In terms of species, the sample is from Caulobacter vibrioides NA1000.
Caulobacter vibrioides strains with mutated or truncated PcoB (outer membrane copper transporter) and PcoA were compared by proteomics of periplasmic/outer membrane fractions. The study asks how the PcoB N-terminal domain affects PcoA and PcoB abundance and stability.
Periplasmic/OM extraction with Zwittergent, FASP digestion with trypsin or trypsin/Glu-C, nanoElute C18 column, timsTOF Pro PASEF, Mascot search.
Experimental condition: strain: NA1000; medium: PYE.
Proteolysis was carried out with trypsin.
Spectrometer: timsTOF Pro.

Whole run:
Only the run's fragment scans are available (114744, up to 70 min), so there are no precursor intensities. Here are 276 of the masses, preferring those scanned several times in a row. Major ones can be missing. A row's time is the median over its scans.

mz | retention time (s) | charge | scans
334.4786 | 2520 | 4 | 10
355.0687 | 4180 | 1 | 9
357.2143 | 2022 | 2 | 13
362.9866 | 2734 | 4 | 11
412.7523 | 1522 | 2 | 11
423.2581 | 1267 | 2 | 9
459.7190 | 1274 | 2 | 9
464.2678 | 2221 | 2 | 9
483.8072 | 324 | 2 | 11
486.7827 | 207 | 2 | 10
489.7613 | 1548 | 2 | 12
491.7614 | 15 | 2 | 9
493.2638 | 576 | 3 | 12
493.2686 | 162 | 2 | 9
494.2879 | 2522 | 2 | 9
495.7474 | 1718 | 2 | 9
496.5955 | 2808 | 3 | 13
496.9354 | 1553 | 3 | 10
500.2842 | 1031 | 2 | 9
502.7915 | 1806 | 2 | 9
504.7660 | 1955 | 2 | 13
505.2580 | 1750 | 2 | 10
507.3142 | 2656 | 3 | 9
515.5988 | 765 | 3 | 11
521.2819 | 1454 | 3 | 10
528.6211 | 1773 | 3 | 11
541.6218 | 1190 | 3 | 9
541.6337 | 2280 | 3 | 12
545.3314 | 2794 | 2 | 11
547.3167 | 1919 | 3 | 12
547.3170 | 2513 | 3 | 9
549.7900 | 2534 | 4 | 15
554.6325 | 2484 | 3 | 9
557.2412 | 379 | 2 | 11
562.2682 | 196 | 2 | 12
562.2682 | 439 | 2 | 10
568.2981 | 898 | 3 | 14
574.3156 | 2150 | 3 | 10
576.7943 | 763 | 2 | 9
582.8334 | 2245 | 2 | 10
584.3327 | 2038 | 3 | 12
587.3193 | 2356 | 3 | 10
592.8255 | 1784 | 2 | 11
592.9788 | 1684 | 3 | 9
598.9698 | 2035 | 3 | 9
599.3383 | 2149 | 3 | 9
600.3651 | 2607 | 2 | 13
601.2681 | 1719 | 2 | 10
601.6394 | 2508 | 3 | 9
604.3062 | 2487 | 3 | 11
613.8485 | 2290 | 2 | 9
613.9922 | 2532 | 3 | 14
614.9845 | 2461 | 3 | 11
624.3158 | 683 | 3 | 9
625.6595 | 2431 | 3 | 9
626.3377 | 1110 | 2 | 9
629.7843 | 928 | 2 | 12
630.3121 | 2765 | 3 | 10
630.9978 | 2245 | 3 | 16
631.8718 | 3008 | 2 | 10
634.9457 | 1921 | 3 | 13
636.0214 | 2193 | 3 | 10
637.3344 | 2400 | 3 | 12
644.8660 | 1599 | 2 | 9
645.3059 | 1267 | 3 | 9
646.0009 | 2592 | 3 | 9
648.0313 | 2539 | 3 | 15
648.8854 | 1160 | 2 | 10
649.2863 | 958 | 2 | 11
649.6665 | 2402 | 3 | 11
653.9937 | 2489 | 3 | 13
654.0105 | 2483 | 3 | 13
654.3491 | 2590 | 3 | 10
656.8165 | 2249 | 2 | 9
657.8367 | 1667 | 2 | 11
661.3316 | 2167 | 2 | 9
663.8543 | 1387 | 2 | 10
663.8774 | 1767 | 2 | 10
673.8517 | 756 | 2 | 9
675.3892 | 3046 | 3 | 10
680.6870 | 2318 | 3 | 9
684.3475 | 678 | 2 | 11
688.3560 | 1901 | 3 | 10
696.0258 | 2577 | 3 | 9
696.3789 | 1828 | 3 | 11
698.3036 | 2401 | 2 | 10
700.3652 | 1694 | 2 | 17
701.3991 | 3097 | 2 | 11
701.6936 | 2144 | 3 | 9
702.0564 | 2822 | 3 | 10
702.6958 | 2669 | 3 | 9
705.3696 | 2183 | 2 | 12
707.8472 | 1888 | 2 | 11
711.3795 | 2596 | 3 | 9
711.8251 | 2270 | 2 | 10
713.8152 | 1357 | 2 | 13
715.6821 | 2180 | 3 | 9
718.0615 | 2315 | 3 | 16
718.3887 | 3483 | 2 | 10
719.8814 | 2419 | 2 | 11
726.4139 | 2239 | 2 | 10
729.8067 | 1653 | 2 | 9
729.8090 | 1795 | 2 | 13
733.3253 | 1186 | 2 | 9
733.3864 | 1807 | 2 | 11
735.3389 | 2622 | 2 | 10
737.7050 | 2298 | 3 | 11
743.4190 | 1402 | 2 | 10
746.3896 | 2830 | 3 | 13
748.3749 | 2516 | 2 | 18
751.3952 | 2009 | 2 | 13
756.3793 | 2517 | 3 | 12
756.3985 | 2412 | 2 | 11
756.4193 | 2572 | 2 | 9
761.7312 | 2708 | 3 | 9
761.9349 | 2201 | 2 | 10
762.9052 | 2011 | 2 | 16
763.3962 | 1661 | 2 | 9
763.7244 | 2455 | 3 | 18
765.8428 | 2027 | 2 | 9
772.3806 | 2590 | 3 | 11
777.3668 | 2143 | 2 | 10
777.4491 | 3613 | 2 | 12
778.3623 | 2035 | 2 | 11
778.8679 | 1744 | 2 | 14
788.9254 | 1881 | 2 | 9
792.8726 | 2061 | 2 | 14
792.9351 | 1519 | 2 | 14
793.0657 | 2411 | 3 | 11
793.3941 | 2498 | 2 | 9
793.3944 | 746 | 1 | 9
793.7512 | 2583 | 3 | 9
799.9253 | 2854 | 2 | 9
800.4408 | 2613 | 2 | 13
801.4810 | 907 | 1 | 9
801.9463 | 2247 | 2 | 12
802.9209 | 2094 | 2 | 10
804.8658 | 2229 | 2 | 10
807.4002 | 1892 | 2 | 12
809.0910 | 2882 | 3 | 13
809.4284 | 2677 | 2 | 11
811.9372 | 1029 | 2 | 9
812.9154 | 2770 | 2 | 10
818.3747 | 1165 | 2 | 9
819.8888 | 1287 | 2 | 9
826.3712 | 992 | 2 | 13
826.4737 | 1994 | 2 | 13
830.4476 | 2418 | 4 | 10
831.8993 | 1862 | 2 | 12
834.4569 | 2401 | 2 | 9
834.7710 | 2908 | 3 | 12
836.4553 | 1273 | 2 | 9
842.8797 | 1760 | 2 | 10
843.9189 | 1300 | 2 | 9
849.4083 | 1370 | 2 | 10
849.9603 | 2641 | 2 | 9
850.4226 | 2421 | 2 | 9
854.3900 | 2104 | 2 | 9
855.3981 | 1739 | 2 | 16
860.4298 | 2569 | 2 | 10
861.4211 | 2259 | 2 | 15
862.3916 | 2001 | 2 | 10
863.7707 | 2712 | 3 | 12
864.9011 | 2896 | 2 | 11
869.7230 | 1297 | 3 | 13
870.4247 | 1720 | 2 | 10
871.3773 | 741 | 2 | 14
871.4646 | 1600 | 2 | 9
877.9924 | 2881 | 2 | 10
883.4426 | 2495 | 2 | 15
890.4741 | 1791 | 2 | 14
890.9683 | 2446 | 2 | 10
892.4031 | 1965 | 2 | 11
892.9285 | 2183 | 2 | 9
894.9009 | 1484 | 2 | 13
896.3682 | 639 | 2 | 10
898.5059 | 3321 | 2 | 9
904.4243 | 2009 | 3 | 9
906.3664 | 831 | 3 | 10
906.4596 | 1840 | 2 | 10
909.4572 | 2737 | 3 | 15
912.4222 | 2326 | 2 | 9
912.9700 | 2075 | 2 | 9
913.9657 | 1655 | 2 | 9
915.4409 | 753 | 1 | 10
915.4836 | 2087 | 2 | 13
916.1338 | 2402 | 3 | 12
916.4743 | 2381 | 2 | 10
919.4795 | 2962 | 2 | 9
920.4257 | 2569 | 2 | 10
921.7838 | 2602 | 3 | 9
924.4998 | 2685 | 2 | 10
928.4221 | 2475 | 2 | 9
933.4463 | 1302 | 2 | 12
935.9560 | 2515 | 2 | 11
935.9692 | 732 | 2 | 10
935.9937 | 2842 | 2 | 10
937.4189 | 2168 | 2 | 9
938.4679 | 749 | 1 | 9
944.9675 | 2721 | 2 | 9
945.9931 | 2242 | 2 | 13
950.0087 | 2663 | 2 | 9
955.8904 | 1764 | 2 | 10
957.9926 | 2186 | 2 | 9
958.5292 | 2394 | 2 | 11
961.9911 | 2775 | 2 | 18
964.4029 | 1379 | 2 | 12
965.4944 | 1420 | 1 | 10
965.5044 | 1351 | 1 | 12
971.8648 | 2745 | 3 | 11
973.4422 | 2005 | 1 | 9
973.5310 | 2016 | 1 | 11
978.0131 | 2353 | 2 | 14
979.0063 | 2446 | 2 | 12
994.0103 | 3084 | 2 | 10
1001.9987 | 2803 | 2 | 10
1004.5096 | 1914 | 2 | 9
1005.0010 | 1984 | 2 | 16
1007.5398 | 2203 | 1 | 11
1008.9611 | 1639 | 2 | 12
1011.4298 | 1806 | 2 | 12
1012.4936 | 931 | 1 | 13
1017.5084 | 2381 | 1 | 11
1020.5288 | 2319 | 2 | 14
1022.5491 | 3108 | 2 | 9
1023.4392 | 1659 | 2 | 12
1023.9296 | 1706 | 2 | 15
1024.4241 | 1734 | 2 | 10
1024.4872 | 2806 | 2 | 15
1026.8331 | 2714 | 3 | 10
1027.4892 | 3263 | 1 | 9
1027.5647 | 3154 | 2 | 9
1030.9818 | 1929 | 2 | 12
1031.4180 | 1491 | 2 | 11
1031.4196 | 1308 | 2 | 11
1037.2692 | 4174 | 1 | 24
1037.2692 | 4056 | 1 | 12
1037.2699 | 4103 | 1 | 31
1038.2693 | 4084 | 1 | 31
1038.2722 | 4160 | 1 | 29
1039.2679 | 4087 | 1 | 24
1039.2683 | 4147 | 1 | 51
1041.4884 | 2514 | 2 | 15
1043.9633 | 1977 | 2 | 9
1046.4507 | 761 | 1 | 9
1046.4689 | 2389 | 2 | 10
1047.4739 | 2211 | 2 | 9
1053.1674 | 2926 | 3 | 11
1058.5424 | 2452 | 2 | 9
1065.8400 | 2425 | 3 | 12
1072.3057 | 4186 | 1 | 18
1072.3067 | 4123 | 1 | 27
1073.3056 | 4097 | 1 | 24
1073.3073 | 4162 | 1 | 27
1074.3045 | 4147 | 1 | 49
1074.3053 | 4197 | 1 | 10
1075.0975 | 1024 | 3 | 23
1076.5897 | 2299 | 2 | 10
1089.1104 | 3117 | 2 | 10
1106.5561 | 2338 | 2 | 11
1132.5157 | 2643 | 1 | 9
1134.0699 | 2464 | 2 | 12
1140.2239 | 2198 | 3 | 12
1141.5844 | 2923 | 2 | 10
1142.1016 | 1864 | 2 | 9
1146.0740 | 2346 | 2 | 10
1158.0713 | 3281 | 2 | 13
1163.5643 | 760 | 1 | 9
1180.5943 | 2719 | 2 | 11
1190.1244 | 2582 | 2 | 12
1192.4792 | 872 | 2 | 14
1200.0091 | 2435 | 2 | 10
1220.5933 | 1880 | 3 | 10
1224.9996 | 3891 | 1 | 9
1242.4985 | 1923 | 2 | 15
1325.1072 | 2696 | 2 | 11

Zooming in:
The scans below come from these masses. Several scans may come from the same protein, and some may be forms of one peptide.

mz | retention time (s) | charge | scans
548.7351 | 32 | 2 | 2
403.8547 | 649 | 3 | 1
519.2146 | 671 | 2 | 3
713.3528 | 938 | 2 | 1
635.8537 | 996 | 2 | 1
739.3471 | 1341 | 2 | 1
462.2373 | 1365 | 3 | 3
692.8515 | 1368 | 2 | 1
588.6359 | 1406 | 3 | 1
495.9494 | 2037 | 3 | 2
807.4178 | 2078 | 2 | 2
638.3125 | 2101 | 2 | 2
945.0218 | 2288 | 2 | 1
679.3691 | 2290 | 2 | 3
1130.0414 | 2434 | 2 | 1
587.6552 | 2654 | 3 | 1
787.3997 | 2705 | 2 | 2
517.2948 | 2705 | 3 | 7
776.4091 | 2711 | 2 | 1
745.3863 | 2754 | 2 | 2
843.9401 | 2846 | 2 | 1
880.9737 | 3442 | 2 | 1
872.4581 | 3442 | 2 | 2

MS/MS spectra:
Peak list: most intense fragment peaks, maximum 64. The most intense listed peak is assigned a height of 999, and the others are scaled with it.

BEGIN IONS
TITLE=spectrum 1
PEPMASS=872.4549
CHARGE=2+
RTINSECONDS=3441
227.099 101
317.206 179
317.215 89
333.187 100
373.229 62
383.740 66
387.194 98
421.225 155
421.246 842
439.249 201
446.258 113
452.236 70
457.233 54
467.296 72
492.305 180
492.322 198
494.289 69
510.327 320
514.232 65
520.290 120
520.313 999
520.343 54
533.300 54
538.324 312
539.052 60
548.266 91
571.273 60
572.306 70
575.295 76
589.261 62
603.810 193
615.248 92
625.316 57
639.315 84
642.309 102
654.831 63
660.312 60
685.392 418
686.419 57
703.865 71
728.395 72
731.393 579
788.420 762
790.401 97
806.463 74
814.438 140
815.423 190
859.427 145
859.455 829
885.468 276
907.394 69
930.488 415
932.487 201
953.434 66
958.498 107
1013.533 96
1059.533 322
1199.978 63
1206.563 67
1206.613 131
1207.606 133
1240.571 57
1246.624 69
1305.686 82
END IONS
Best candidate: (-17.03)-QLLTVFEAAGPTSEVAK
Confidence: very likely, 90%
Assigned peaks: 317.215 is y3 | 421.225 is y9-H2O(2+) | 421.246 is b4-H2O | 439.249 is b4 | 446.258 is y4 | 457.233 is y10-NH3(2+) | 510.327 is a5 | 520.313 is b5-H2O | 533.300 is y5 | 538.324 is b5 | 603.810 is y12(2+) | 685.392 is b6 | 703.865 is y14(2+) | 731.393 is y7 | 788.420 is y8 | 814.438 is b7 | 859.455 is y9 | 885.468 is b8 | 930.488 is y10 | 1013.533 is b10 | 1059.533 is y11 | 1206.613 is y12 | 1207.606 is y12 isotope | 1305.686 is y13

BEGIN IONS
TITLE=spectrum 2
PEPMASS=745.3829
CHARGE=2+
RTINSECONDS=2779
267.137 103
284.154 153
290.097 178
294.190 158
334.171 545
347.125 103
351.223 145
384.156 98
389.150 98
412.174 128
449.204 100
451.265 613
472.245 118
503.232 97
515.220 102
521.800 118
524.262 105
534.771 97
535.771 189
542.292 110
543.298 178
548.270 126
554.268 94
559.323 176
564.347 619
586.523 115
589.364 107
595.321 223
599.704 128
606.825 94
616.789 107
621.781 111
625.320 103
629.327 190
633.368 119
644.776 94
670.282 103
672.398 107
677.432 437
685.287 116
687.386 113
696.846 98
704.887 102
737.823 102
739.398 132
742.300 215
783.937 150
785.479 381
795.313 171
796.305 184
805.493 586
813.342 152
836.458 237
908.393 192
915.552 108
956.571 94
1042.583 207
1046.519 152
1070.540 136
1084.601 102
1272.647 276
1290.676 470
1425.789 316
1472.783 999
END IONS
Best candidate: (-17.03)-QISDSGNGALIYLR
Confidence: very likely, 90%
Assigned peaks: 290.097 is SDS internal | 451.265 is y3 | 564.347 is y4 | 677.432 is y5 | 685.287 is b7 | 742.300 is b8 | 796.305 is b9-NH3 | 805.493 is y7 | 813.342 is b9
Looks chimeric with: TVTM(+15.99)QELINNIAK (2+), giving 449.204 is b4 | 559.323 is y5 | 1042.583 is y9 | 1046.519 is b9 | 1290.676 is y11

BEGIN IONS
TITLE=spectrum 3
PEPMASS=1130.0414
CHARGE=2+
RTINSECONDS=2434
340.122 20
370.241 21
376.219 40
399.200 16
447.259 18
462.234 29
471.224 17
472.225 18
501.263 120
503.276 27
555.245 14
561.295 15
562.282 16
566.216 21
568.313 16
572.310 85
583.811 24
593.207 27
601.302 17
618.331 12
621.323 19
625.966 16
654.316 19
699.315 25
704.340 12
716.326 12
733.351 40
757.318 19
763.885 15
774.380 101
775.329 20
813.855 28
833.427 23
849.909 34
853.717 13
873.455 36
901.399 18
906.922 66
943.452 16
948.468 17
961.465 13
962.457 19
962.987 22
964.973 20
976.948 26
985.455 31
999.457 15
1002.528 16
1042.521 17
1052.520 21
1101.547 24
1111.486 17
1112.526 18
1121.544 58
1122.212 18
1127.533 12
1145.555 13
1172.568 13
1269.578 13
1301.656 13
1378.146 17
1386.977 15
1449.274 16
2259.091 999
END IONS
Best candidate: VYLANGDPEGAAEVVAMAPADAK
Confidence: very likely, 90%
Assigned peaks: 376.219 is b3 | 447.259 is b4 | 462.234 is YLAN internal | 501.263 is y5 | 561.295 is b5 | 572.310 is y6 | 601.302 is b6-NH3 | 618.331 is b6 | 716.326 is b7-NH3 | 733.351 is b7 | 763.885 is y16(2+) | 774.380 is y8 | 849.909 is y18(2+) | 873.455 is y9 | 906.922 is y19(2+) | 999.457 is b10-NH3 | 1101.547 is y11 | 1121.544 is parent-NH3(2+) | 1269.578 is b13-H2O | 2259.091 is parent

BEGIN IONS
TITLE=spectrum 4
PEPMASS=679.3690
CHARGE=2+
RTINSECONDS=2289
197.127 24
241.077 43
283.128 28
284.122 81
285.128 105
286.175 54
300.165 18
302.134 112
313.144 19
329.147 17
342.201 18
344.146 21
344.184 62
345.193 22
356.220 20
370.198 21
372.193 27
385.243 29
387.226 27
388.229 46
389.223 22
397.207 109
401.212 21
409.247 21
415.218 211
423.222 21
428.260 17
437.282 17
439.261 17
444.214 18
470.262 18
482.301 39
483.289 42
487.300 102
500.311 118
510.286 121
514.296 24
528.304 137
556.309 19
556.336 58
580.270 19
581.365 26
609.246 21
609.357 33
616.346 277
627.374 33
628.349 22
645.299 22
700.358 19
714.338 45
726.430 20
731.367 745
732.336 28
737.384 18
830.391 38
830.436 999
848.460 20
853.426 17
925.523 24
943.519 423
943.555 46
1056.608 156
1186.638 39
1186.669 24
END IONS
Best candidate: ATELLVDEVAAAR
Confidence: near certain, 99%
Assigned peaks: 284.122 is b3-H2O | 300.165 is y3-NH3 | 302.134 is b3 | 344.146 is VDE internal | 344.184 is TEL internal | 356.220 is ELL internal | 387.226 is a4 | 388.229 is y4 | 397.207 is b4-H2O | 415.218 is b4 | 487.300 is y5 | 500.311 is a5 | 510.286 is b5-H2O | 528.304 is b5 | 609.357 is b6-H2O | 616.346 is y6 | 627.374 is b6 | 714.338 is y7-NH3 | 731.367 is y7 | 830.436 is y8 | 853.426 is b8-H2O | 925.523 is y9-H2O | 943.519 is y9 | 1056.608 is y10

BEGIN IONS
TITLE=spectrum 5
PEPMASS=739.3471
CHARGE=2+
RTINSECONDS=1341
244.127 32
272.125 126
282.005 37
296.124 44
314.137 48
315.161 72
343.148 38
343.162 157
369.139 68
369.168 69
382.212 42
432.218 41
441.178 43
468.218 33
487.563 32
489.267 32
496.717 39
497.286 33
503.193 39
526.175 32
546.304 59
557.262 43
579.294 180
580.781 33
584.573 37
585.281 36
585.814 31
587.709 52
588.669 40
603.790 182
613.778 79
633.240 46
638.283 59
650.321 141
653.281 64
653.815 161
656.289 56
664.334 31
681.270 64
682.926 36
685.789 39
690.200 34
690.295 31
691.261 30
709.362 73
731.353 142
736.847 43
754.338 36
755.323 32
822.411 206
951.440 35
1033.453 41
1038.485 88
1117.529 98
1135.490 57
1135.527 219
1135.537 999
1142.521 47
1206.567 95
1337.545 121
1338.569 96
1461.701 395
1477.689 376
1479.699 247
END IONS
Best candidate: AAEAPSETAAFEQR
Confidence: near certain, 99%
Assigned peaks: 244.127 is a3 | 272.125 is b3 | 296.124 is PSE-H2O internal | 314.137 is PSE internal | 343.162 is b4 | 432.218 is y3 | 579.294 is y4 | 603.790 is y11(2+) | 638.283 is b7-H2O | 650.321 is y5 | 656.289 is b7 | 822.411 is y7 | 951.440 is y8 | 1038.485 is y9 | 1117.529 is y10-H2O | 1135.537 is y10 | 1206.567 is y11 | 1477.689 is parent

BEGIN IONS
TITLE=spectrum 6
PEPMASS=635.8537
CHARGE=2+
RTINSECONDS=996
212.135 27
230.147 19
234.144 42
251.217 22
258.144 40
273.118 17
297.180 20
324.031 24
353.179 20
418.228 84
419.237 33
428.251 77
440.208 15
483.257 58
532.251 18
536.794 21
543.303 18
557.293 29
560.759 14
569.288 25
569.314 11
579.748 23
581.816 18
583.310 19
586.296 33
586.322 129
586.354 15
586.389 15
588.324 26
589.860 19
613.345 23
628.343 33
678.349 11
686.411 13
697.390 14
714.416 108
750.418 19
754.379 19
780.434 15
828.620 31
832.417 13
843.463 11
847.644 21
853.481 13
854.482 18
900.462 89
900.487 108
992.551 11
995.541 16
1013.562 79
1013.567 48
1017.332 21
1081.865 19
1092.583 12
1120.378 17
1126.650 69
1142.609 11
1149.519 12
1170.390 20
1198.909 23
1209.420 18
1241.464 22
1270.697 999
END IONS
Best candidate: (+57.02)-SLIGEKPAPSSK
Confidence: very likely, 85%
Assigned peaks: 230.147 is a2 | 234.144 is y2 | 258.144 is b2 | 418.228 is y4 | 428.251 is b4 | 557.293 is b5 | 569.288 is y6-NH3 | 586.322 is y6 | 697.390 is y7-NH3 | 714.416 is y7 | 843.463 is y8 | 853.481 is b8 | 900.487 is y9 | 995.541 is y10-H2O | 1013.562 is y10 | 1126.650 is y11 | 1270.697 is parent

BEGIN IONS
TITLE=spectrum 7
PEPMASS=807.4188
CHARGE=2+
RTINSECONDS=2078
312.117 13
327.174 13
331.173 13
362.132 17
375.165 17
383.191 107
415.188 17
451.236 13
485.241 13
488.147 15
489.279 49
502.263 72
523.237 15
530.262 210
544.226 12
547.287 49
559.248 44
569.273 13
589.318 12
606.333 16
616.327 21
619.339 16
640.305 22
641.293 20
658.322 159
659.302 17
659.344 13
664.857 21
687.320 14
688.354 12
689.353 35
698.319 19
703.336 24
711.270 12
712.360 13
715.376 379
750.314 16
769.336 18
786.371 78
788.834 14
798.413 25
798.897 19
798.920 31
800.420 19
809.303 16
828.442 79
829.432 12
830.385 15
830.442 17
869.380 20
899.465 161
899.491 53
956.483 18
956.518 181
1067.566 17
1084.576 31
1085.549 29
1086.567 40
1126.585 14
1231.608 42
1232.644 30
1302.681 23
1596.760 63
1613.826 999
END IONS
Best candidate: PVDAFQGALPESQVR
Confidence: near certain, 99%
Assigned peaks: 383.191 is b4 | 489.279 is y4 | 502.263 is a5 | 530.262 is b5 | 616.327 is y11(2+) | 640.305 is b6-H2O | 641.293 is b6-NH3 | 658.322 is b6 | 698.319 is b7-NH3 | 715.376 is y6 | 786.371 is b8 | 798.413 is parent-H2O(2+) | 798.897 is parent-NH3(2+) | 798.920 is parent-H2O(2+) isotope | 899.465 is b9 | 899.491 is y8 | 956.518 is y9 | 1084.576 is y10 | 1302.681 is y12 | 1613.826 is parent

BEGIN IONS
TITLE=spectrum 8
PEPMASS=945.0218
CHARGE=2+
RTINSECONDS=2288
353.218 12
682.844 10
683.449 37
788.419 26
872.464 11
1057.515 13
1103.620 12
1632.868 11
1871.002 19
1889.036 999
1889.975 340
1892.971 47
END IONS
Best candidate: KQLLTVFEAAGPTSEVAK
Confidence: toss-up, 60%
Assigned peaks: 353.218 is b3-NH3 | 683.449 is b6 | 788.419 is y8 | 872.464 is y17-NH3(2+) | 1632.868 is y16 | 1889.036 is parent

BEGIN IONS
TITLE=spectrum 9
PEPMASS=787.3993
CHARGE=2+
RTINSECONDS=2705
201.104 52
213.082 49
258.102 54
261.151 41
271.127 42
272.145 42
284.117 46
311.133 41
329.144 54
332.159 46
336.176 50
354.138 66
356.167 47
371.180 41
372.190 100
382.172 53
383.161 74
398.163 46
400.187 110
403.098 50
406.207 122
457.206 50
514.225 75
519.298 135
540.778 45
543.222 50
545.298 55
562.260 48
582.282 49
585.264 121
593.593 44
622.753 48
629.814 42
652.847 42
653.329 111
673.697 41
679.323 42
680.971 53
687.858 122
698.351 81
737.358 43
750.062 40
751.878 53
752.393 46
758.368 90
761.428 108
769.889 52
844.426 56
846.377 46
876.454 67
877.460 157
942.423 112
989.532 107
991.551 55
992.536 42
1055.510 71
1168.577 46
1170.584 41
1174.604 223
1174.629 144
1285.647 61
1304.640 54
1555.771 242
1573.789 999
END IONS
Best candidate: AGAAEGGALDEIIAMGK
Confidence: near certain, 99%
Assigned peaks: 329.144 is GAAE internal | 372.190 is a5 | 382.172 is b5-H2O | 400.187 is b5 | 406.207 is y4 | 457.206 is b6 | 514.225 is b7 | 519.298 is y5 | 585.264 is b8 | 687.858 is y14(2+) | 698.351 is b9 | 751.878 is y16(2+) | 761.428 is y7 | 876.454 is y8 | 942.423 is b11 | 989.532 is y9 | 1055.510 is b12 | 1168.577 is b13 | 1174.604 is y12 | 1285.647 is y13-H2O | 1573.789 is parent

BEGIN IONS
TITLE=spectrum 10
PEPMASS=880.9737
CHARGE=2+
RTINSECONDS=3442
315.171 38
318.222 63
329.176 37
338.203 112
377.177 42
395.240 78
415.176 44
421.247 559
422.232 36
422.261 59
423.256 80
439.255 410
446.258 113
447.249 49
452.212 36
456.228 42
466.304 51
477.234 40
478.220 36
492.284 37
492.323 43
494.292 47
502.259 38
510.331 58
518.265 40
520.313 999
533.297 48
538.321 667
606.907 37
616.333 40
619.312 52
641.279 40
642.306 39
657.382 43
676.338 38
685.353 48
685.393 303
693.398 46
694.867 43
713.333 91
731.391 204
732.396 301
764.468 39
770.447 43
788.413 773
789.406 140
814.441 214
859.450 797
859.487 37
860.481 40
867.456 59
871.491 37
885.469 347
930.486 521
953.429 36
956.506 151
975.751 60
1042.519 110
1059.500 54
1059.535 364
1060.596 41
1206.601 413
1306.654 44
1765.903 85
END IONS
Relative to scan 1, this peptide measures about 17.04 Da heavier. Recurring here: that scan's y4, y5, y7, y8, y9, y10, y11 and y12.
Best candidate: QLLTVFEAAGPTSEVAK
Confidence: near certain, 99%
Assigned peaks: 338.203 is b3-NH3 | 439.255 is b4-NH3 | 446.258 is y4 | 477.234 is TVFE internal | 533.297 is y5 | 538.321 is b5-NH3 | 616.333 is y6-H2O | 685.393 is b6-NH3 | 731.391 is y7 | 788.413 is y8 | 814.441 is b7-NH3 | 859.450 is y9 | 885.469 is b8-NH3 | 930.486 is y10 | 956.506 is b9-NH3 | 1059.535 is y11 | 1206.601 is y12

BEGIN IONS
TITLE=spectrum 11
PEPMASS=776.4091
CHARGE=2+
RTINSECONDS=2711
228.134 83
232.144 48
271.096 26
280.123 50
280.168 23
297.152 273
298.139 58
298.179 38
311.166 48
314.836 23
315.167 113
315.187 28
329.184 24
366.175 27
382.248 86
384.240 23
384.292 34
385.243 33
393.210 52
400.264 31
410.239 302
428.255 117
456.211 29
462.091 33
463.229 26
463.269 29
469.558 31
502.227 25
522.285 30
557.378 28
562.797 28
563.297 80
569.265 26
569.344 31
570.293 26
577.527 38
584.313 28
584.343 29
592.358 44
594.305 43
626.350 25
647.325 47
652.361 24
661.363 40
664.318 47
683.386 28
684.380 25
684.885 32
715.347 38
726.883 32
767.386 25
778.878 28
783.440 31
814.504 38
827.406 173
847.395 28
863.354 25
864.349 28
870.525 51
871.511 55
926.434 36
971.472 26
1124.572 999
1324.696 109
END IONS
Best candidate: VQSIPTVYAFVDGR
Confidence: near certain, 99%
Assigned peaks: 228.134 is b2 | 232.144 is y2 | 280.168 is SIP-H2O internal | 297.152 is b3-H2O | 298.139 is b3-NH3 | 298.179 is SIP internal | 315.167 is b3 | 329.184 is QSI internal | 410.239 is b4-H2O | 428.255 is b4 | 562.797 is y10(2+) | 626.350 is b6 | 647.325 is y6-NH3 | 726.883 is y13(2+) | 827.406 is y7 | 1124.572 is y10 | 1324.696 is y12

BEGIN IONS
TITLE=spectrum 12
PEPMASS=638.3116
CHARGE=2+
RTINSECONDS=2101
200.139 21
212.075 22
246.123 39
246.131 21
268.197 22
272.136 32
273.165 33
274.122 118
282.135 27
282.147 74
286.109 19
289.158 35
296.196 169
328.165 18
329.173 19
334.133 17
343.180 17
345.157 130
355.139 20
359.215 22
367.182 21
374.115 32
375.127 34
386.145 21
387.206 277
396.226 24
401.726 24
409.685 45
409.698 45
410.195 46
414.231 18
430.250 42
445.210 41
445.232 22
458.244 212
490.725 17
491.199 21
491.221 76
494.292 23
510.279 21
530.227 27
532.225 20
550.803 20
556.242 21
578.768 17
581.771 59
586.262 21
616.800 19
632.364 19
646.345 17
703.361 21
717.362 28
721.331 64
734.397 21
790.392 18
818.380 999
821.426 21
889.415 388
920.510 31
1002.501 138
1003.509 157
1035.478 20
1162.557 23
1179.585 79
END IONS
Best candidate: LC(+57.02)LAPMVSDNR
Confidence: near certain, 99%
Assigned peaks: 246.131 is a2 | 272.136 is y2-NH3 | 274.122 is b2 | 289.158 is y2 | 345.157 is C(+57.02)LA internal | 359.215 is a3 | 387.206 is b3 | 409.698 is y7(2+) | 410.195 is y7(2+) isotope | 430.250 is a4 | 445.210 is y8(2+) | 458.244 is b4 | 491.221 is y4 | 530.227 is PMVSD internal | 581.771 is y10(2+) | 721.331 is y6 | 818.380 is y7 | 889.415 is y8 | 1002.501 is y9 | 1003.509 is y9 isotope

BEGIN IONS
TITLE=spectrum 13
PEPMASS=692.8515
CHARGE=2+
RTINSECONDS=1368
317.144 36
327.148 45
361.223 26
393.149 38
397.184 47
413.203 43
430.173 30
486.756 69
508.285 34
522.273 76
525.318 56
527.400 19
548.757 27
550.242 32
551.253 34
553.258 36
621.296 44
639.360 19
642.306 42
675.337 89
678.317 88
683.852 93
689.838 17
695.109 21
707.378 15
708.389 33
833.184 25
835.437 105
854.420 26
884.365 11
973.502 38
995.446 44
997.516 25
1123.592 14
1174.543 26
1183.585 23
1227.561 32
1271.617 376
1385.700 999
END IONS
Best candidate: LPSDHAGQAFSVR
Confidence: near certain, 99%
Assigned peaks: 361.223 is y3 | 413.203 is b4 | 486.756 is y9(2+) | 508.285 is y4 | 621.296 is b6 | 678.317 is b7 | 683.852 is parent-H2O(2+) | 707.378 is y6 | 835.437 is y8 | 1174.543 is y11 | 1271.617 is y12

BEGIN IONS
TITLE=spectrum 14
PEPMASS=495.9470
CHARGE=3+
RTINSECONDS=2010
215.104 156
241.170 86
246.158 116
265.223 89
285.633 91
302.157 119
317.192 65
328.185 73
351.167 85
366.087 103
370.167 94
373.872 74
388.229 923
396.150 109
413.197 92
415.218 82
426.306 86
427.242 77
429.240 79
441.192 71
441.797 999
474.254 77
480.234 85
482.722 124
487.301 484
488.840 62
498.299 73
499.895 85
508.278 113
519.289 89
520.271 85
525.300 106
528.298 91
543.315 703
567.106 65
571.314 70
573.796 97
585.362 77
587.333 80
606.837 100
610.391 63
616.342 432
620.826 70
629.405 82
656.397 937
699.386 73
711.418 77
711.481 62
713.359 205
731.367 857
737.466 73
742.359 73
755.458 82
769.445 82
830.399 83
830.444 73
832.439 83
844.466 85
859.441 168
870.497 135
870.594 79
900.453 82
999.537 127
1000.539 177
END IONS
Relative to scan 4, the neutral mass is about 128.10 Da heavier. Recurring here: scan 4's y4, y5, y6, y7 and y8. Moved by the same mass: scan 4's b4 to 543.315 (b5 here), b5 to 656.397 (b6 here), b6 to 755.458 (b7 here).
Best candidate: KATELLVDEVAAAR
Confidence: near certain, 99%
Assigned peaks: 215.104 is VD internal | 246.158 is y2 | 317.192 is y3 | 328.185 is LVD internal | 388.229 is y4 | 413.197 is b4-NH3 | 415.218 is ATEL internal | 427.242 is b8-NH3(2+) | 487.301 is y5 | 525.300 is b5-H2O | 543.315 is b5 | 616.342 is y6 | 656.397 is b6 | 713.359 is y7-H2O | 731.367 is y7 | 737.466 is b7-H2O | 755.458 is b7 | 830.444 is y8 | 870.497 is b8 | 999.537 is b9

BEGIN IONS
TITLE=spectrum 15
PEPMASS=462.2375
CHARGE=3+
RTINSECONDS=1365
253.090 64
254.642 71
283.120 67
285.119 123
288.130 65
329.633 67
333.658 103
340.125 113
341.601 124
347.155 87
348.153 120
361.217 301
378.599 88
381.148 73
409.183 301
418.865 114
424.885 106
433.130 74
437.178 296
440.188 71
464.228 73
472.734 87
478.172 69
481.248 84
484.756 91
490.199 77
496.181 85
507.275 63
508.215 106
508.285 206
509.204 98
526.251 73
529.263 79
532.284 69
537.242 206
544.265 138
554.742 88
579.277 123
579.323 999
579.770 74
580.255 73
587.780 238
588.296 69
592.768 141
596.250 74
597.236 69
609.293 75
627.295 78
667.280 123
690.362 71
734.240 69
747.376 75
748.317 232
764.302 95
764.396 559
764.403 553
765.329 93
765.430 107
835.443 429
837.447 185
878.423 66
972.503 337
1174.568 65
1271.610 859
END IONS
The same neutral mass as scan 13, at another charge and at about the same time. Shared peaks include that scan's y3, y4, y8, y11 and y12.
Best candidate: LPSDHAGQAFSVR
Confidence: near certain, 99%
Assigned peaks: 253.090 is DH internal | 340.125 is SDH internal | 361.217 is y3 | 381.148 is DHAG internal | 437.178 is PSDH internal | 508.215 is PSDHA internal | 508.285 is y4 | 544.265 is y10(2+) | 579.277 is y11-NH3(2+) | 579.323 is y5 | 587.780 is y11(2+) | 627.295 is y12-H2O(2+) | 690.362 is y6-NH3 | 747.376 is y7-NH3 | 764.403 is y7 | 835.443 is y8 | 972.503 is y9 | 1174.568 is y11 | 1271.610 is y12

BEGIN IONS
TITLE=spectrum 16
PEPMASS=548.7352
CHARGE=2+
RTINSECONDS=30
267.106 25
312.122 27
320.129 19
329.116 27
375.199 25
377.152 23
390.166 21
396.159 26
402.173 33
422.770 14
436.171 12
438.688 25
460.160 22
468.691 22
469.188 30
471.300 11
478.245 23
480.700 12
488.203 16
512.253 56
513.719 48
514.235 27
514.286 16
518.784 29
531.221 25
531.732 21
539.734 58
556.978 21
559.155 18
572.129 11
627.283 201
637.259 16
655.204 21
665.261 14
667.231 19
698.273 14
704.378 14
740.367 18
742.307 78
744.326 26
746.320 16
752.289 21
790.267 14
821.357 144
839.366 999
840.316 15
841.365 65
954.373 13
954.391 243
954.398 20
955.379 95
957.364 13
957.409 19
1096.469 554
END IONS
Best candidate: AADPDDHEAR
Confidence: near certain, 99%
Assigned peaks: 267.106 is HE internal | 375.199 is y3 | 468.691 is y8-H2O(2+) | 469.188 is y8-NH3(2+) | 512.253 is y4 | 539.734 is parent-H2O(2+) | 627.283 is y5 | 742.307 is y6 | 821.357 is y7-H2O | 839.366 is y7 | 954.391 is y8 | 1096.469 is parent

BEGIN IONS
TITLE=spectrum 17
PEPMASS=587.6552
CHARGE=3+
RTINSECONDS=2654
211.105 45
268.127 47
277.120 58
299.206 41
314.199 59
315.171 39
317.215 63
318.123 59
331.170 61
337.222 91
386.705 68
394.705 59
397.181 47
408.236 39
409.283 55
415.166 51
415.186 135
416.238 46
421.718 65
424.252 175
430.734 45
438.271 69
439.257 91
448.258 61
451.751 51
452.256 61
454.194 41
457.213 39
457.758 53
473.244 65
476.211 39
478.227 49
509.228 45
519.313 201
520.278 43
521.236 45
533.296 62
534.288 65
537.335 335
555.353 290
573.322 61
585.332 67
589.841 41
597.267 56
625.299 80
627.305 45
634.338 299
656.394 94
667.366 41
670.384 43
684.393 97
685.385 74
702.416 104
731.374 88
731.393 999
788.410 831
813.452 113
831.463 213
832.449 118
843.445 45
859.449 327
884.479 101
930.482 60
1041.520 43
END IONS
Same neutral mass as scan 10, in a different charge state, but 13 min earlier. Shared peaks include scan 10's y5, y7, y8, y9 and y10.
Best candidate: QLLTVFEAAGPTSEVAK
Confidence: near certain, 99%
Assigned peaks: 299.206 is y3-H2O | 317.215 is y3 | 337.222 is b3-H2O | 394.705 is y8(2+) | 421.718 is y9-NH3(2+) | 438.271 is b4-H2O | 439.257 is b4-NH3 | 533.296 is y5 | 537.335 is b5-H2O | 555.353 is b5 | 634.338 is y6 | 685.385 is b6-NH3 | 702.416 is b6 | 731.393 is y7 | 788.410 is y8 | 813.452 is b7-H2O | 831.463 is b7 | 859.449 is y9 | 884.479 is b8-H2O | 930.482 is y10 | 1041.520 is y11-H2O

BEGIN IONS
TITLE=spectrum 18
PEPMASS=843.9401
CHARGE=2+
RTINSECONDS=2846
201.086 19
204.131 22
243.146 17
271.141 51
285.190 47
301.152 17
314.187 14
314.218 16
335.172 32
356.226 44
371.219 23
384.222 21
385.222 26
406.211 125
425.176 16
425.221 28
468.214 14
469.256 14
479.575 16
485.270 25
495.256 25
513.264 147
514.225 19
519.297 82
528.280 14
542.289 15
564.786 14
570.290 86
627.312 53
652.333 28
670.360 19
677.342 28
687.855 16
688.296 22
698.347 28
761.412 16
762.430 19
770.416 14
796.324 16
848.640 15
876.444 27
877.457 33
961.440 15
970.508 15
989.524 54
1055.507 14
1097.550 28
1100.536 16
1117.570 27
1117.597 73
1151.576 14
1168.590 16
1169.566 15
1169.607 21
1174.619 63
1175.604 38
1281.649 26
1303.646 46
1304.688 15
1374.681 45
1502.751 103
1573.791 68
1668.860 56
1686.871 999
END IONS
Relative to scan 9, this peptide measures about 113.08 Da heavier. Recurring here: that scan's y4, y5, y7, y8, y9, y12 and y14(2+). Moved by the same mass: that scan's b5 to 513.264 (b6 here), b6 to 570.290 (b7 here), b7 to 627.312 (b8 here), b8 to 698.347 (b9 here), b11 to 1055.507 (b12 here).
Best candidate: LAGAAEGGALDEIIAMGK
Confidence: near certain, 99%
Assigned peaks: 204.131 is y2 | 271.141 is AGAA internal | 335.172 is y3 | 356.226 is a5 | 384.222 is b5 | 406.211 is y4 | 485.270 is a6 | 495.256 is b6-H2O | 513.264 is b6 | 519.297 is y5 | 542.289 is a7 | 570.290 is b7 | 627.312 is b8 | 652.333 is y13(2+) | 687.855 is y14(2+) | 698.347 is b9 | 761.412 is y7 | 876.444 is y8 | 989.524 is y9 | 1055.507 is b12 | 1117.597 is y11 | 1168.590 is b13 | 1174.619 is y12 | 1281.649 is b14 | 1303.646 is y13 | 1374.681 is y14 | 1502.751 is y16 | 1573.791 is y17 | 1686.871 is parent

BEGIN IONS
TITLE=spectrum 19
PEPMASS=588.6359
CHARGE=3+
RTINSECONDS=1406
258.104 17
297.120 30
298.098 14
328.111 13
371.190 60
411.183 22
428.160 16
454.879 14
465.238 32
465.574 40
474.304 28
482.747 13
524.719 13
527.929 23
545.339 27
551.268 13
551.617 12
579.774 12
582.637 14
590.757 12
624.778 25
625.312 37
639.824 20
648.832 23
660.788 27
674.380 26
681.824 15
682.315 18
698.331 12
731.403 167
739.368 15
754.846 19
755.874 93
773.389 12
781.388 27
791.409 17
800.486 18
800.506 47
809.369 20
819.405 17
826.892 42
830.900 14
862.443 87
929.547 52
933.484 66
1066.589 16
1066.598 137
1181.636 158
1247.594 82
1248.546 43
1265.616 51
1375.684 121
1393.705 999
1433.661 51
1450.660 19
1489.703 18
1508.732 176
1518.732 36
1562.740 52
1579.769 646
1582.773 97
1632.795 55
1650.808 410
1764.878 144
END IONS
Best candidate: LAADPDDHEARLELAK
Confidence: near certain, 99%
Assigned peaks: 328.111 is DPD internal | 371.190 is b4 | 582.637 is parent-H2O(3+) | 639.824 is y11-H2O(2+) | 648.832 is y11(2+) | 781.388 is y14-H2O(2+) | 800.506 is y7 | 929.547 is y8 | 1066.598 is y9 | 1181.636 is y10 | 1375.684 is y12-H2O | 1393.705 is y12 | 1433.661 is b13 | 1508.732 is y13 | 1562.740 is y14-NH3 | 1579.769 is y14 | 1632.795 is y15-H2O | 1650.808 is y15

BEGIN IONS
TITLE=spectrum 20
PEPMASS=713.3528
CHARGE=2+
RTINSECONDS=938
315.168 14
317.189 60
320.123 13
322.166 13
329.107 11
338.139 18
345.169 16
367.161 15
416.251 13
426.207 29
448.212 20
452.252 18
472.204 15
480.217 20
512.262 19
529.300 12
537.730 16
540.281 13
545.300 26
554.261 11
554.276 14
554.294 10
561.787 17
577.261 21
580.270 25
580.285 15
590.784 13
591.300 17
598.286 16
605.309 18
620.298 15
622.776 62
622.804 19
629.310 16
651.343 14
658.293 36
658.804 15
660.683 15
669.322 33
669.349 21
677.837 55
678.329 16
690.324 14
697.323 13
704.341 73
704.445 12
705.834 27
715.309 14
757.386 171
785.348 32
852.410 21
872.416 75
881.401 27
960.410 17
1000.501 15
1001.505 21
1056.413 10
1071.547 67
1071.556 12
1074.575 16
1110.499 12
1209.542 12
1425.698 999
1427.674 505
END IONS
Best candidate: APADAKDPDLDAAR
Confidence: near certain, 99%
Assigned peaks: 315.168 is DAK internal | 317.189 is y3 | 545.300 is y5 | 554.294 is b6 | 590.784 is b12(2+) | 598.286 is PADAKD internal | 620.298 is y12-H2O(2+) | 629.310 is y12(2+) | 669.322 is b7 | 677.837 is y13(2+) | 704.341 is parent-H2O(2+) | 757.386 is y7 | 872.416 is y8 | 881.401 is b9 | 1000.501 is y9 | 1071.547 is y10 | 1425.698 is parent

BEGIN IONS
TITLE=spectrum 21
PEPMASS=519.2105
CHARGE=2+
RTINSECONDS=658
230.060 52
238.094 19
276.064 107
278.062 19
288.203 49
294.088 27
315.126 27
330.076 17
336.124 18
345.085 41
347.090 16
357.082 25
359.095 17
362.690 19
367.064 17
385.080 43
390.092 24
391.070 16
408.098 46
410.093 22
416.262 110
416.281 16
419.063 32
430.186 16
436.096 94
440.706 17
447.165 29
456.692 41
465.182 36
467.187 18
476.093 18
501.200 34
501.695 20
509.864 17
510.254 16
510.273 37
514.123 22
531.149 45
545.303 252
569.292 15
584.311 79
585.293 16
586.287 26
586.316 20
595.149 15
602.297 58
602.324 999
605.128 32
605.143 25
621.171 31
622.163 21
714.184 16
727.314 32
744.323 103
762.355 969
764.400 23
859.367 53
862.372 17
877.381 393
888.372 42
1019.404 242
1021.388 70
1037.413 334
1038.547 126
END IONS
Best candidate: C(+57.02)DC(+57.02)GEQLR
Confidence: near certain, 99%
Assigned peaks: 276.064 is b2 | 288.203 is y2 | 408.098 is a3 | 416.262 is y3 | 430.186 is y7-H2O(2+) | 436.096 is b3 | 545.303 is y4 | 584.311 is y5-H2O | 585.293 is y5-NH3 | 602.324 is y5 | 622.163 is b5 | 762.355 is y6 | 859.367 is y7-H2O | 877.381 is y7 | 1037.413 is parent

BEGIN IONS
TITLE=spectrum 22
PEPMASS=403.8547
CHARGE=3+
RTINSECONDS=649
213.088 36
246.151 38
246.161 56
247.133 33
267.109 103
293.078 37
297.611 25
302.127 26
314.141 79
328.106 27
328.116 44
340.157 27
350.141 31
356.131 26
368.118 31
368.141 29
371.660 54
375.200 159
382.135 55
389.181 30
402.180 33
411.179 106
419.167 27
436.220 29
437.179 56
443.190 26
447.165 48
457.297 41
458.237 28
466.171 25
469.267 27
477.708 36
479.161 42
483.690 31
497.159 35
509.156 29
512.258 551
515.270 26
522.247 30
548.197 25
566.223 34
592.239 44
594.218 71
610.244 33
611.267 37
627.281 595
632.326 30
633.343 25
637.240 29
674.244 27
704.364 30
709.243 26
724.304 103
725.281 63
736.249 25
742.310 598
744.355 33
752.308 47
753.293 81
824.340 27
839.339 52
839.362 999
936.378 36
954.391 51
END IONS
Relative to scan 16, this peptide measures about 113.09 Da heavier. Shared peaks include that scan's y3, y4, y5, y6, y7 and y8.
Best candidate: LAADPDDHEAR
Confidence: near certain, 99%
Assigned peaks: 213.088 is DP internal | 246.151 is y2 | 267.109 is HE internal | 314.141 is y5(2+) | 328.116 is DPD internal | 368.118 is DDH internal | 371.660 is y6(2+) | 375.200 is y3 | 382.135 is DHE internal | 411.179 is y7-H2O(2+) | 477.708 is y8(2+) | 497.159 is DDHE internal | 512.258 is y4 | 594.218 is PDDHE internal | 627.281 is y5 | 724.304 is y6-H2O | 725.281 is y6-NH3 | 742.310 is y6 | 839.362 is y7 | 936.378 is y8-H2O | 954.391 is y8

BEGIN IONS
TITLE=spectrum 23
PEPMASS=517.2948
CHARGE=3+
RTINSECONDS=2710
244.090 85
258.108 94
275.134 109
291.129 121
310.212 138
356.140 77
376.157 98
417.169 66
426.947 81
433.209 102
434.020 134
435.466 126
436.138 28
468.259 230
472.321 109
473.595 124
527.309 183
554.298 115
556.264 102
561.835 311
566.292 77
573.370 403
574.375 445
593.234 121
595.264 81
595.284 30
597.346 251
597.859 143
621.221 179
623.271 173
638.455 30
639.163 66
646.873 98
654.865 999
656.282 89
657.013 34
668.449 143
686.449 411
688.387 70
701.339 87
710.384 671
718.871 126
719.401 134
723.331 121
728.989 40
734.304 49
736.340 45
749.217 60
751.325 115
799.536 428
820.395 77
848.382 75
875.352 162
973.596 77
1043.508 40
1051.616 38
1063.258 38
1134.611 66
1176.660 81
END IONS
Best candidate: LQDAADHLLTIIAR
Confidence: near certain, 99%
Assigned peaks: 244.090 is QD internal | 258.108 is DAA internal | 472.321 is y4 | 561.835 is y10(2+) | 573.370 is y5 | 597.346 is y11(2+) | 654.865 is y12(2+) | 668.449 is y6-H2O | 686.449 is y6 | 688.387 is b13(2+) | 710.384 is y13-NH3(2+) | 734.304 is b7-NH3 | 751.325 is b7 | 799.536 is y7 | 1051.616 is y9 | 1176.660 is y11-NH3

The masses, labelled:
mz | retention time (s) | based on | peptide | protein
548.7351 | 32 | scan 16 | AADPDDHEAR | Thioredoxin (A0A0H3C5Z7)
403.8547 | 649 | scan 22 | LAADPDDHEAR | Thioredoxin (A0A0H3C5Z7)
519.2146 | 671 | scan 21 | C(+57.02)DC(+57.02)GEQLR | ribA
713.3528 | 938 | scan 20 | APADAKDPDLDAAR | Thioredoxin (A0A0H3C5Z7)
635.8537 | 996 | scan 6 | (+57.02)-SLIGEKPAPSSK | Thioredoxin (A0A0H3C5Z7)
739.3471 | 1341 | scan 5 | AAEAPSETAAFEQR | Thioredoxin (A0A0H3C5Z7)
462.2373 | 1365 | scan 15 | LPSDHAGQAFSVR | ribA
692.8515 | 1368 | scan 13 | LPSDHAGQAFSVR | ribA
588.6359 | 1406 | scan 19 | LAADPDDHEARLELAK | Thioredoxin (A0A0H3C5Z7)
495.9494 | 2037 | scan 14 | KATELLVDEVAAAR | ribA
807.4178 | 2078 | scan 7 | PVDAFQGALPESQVR | Thioredoxin (A0A0H3C5Z7)
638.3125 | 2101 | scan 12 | LC(+57.02)LAPMVSDNR | ribA
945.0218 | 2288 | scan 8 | KQLLTVFEAAGPTSEVAK (uncertain) | Thioredoxin (A0A0H3C5Z7), if the peptide is right
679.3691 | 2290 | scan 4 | ATELLVDEVAAAR | ribA
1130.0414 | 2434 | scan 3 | VYLANGDPEGAAEVVAMAPADAK | Thioredoxin (A0A0H3C5Z7)
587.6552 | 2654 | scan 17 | QLLTVFEAAGPTSEVAK | Thioredoxin (A0A0H3C5Z7)
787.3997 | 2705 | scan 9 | AGAAEGGALDEIIAMGK | Thioredoxin (A0A0H3C5Z7)
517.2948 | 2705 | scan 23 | LQDAADHLLTIIAR | Thioredoxin (A0A0H3C5Z7)
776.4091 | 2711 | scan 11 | VQSIPTVYAFVDGR | Thioredoxin (A0A0H3C5Z7)
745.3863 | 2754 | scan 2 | (-17.03)-QISDSGNGALIYLR | ribA
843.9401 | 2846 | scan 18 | LAGAAEGGALDEIIAMGK | Thioredoxin (A0A0H3C5Z7)
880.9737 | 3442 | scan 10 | QLLTVFEAAGPTSEVAK | Thioredoxin (A0A0H3C5Z7)
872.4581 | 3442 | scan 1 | (-17.03)-QLLTVFEAAGPTSEVAK | Thioredoxin (A0A0H3C5Z7)

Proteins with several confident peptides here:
- Scans 1, 3, 5, 6, 7, 9, 10, 11, 16, 17, 18, 19, 20, 22 and 23: 13 peptides of Thioredoxin (CCNA_00109, A0A0H3C5Z7). These scans cover residues 2-13, 87-115, 121-138, 173-203, 209-238, 246-259 and 271-287 of its 299 residues. Scan 8 may belong here too.
- Scans 2, 4, 12, 13, 14, 15 and 21: 6 peptides of Multifunctional fusion protein (ribA, A0A0H3C6U2). These scans cover residues 66-76, 198-224, 266-273 and 278-291 of its 400 residues.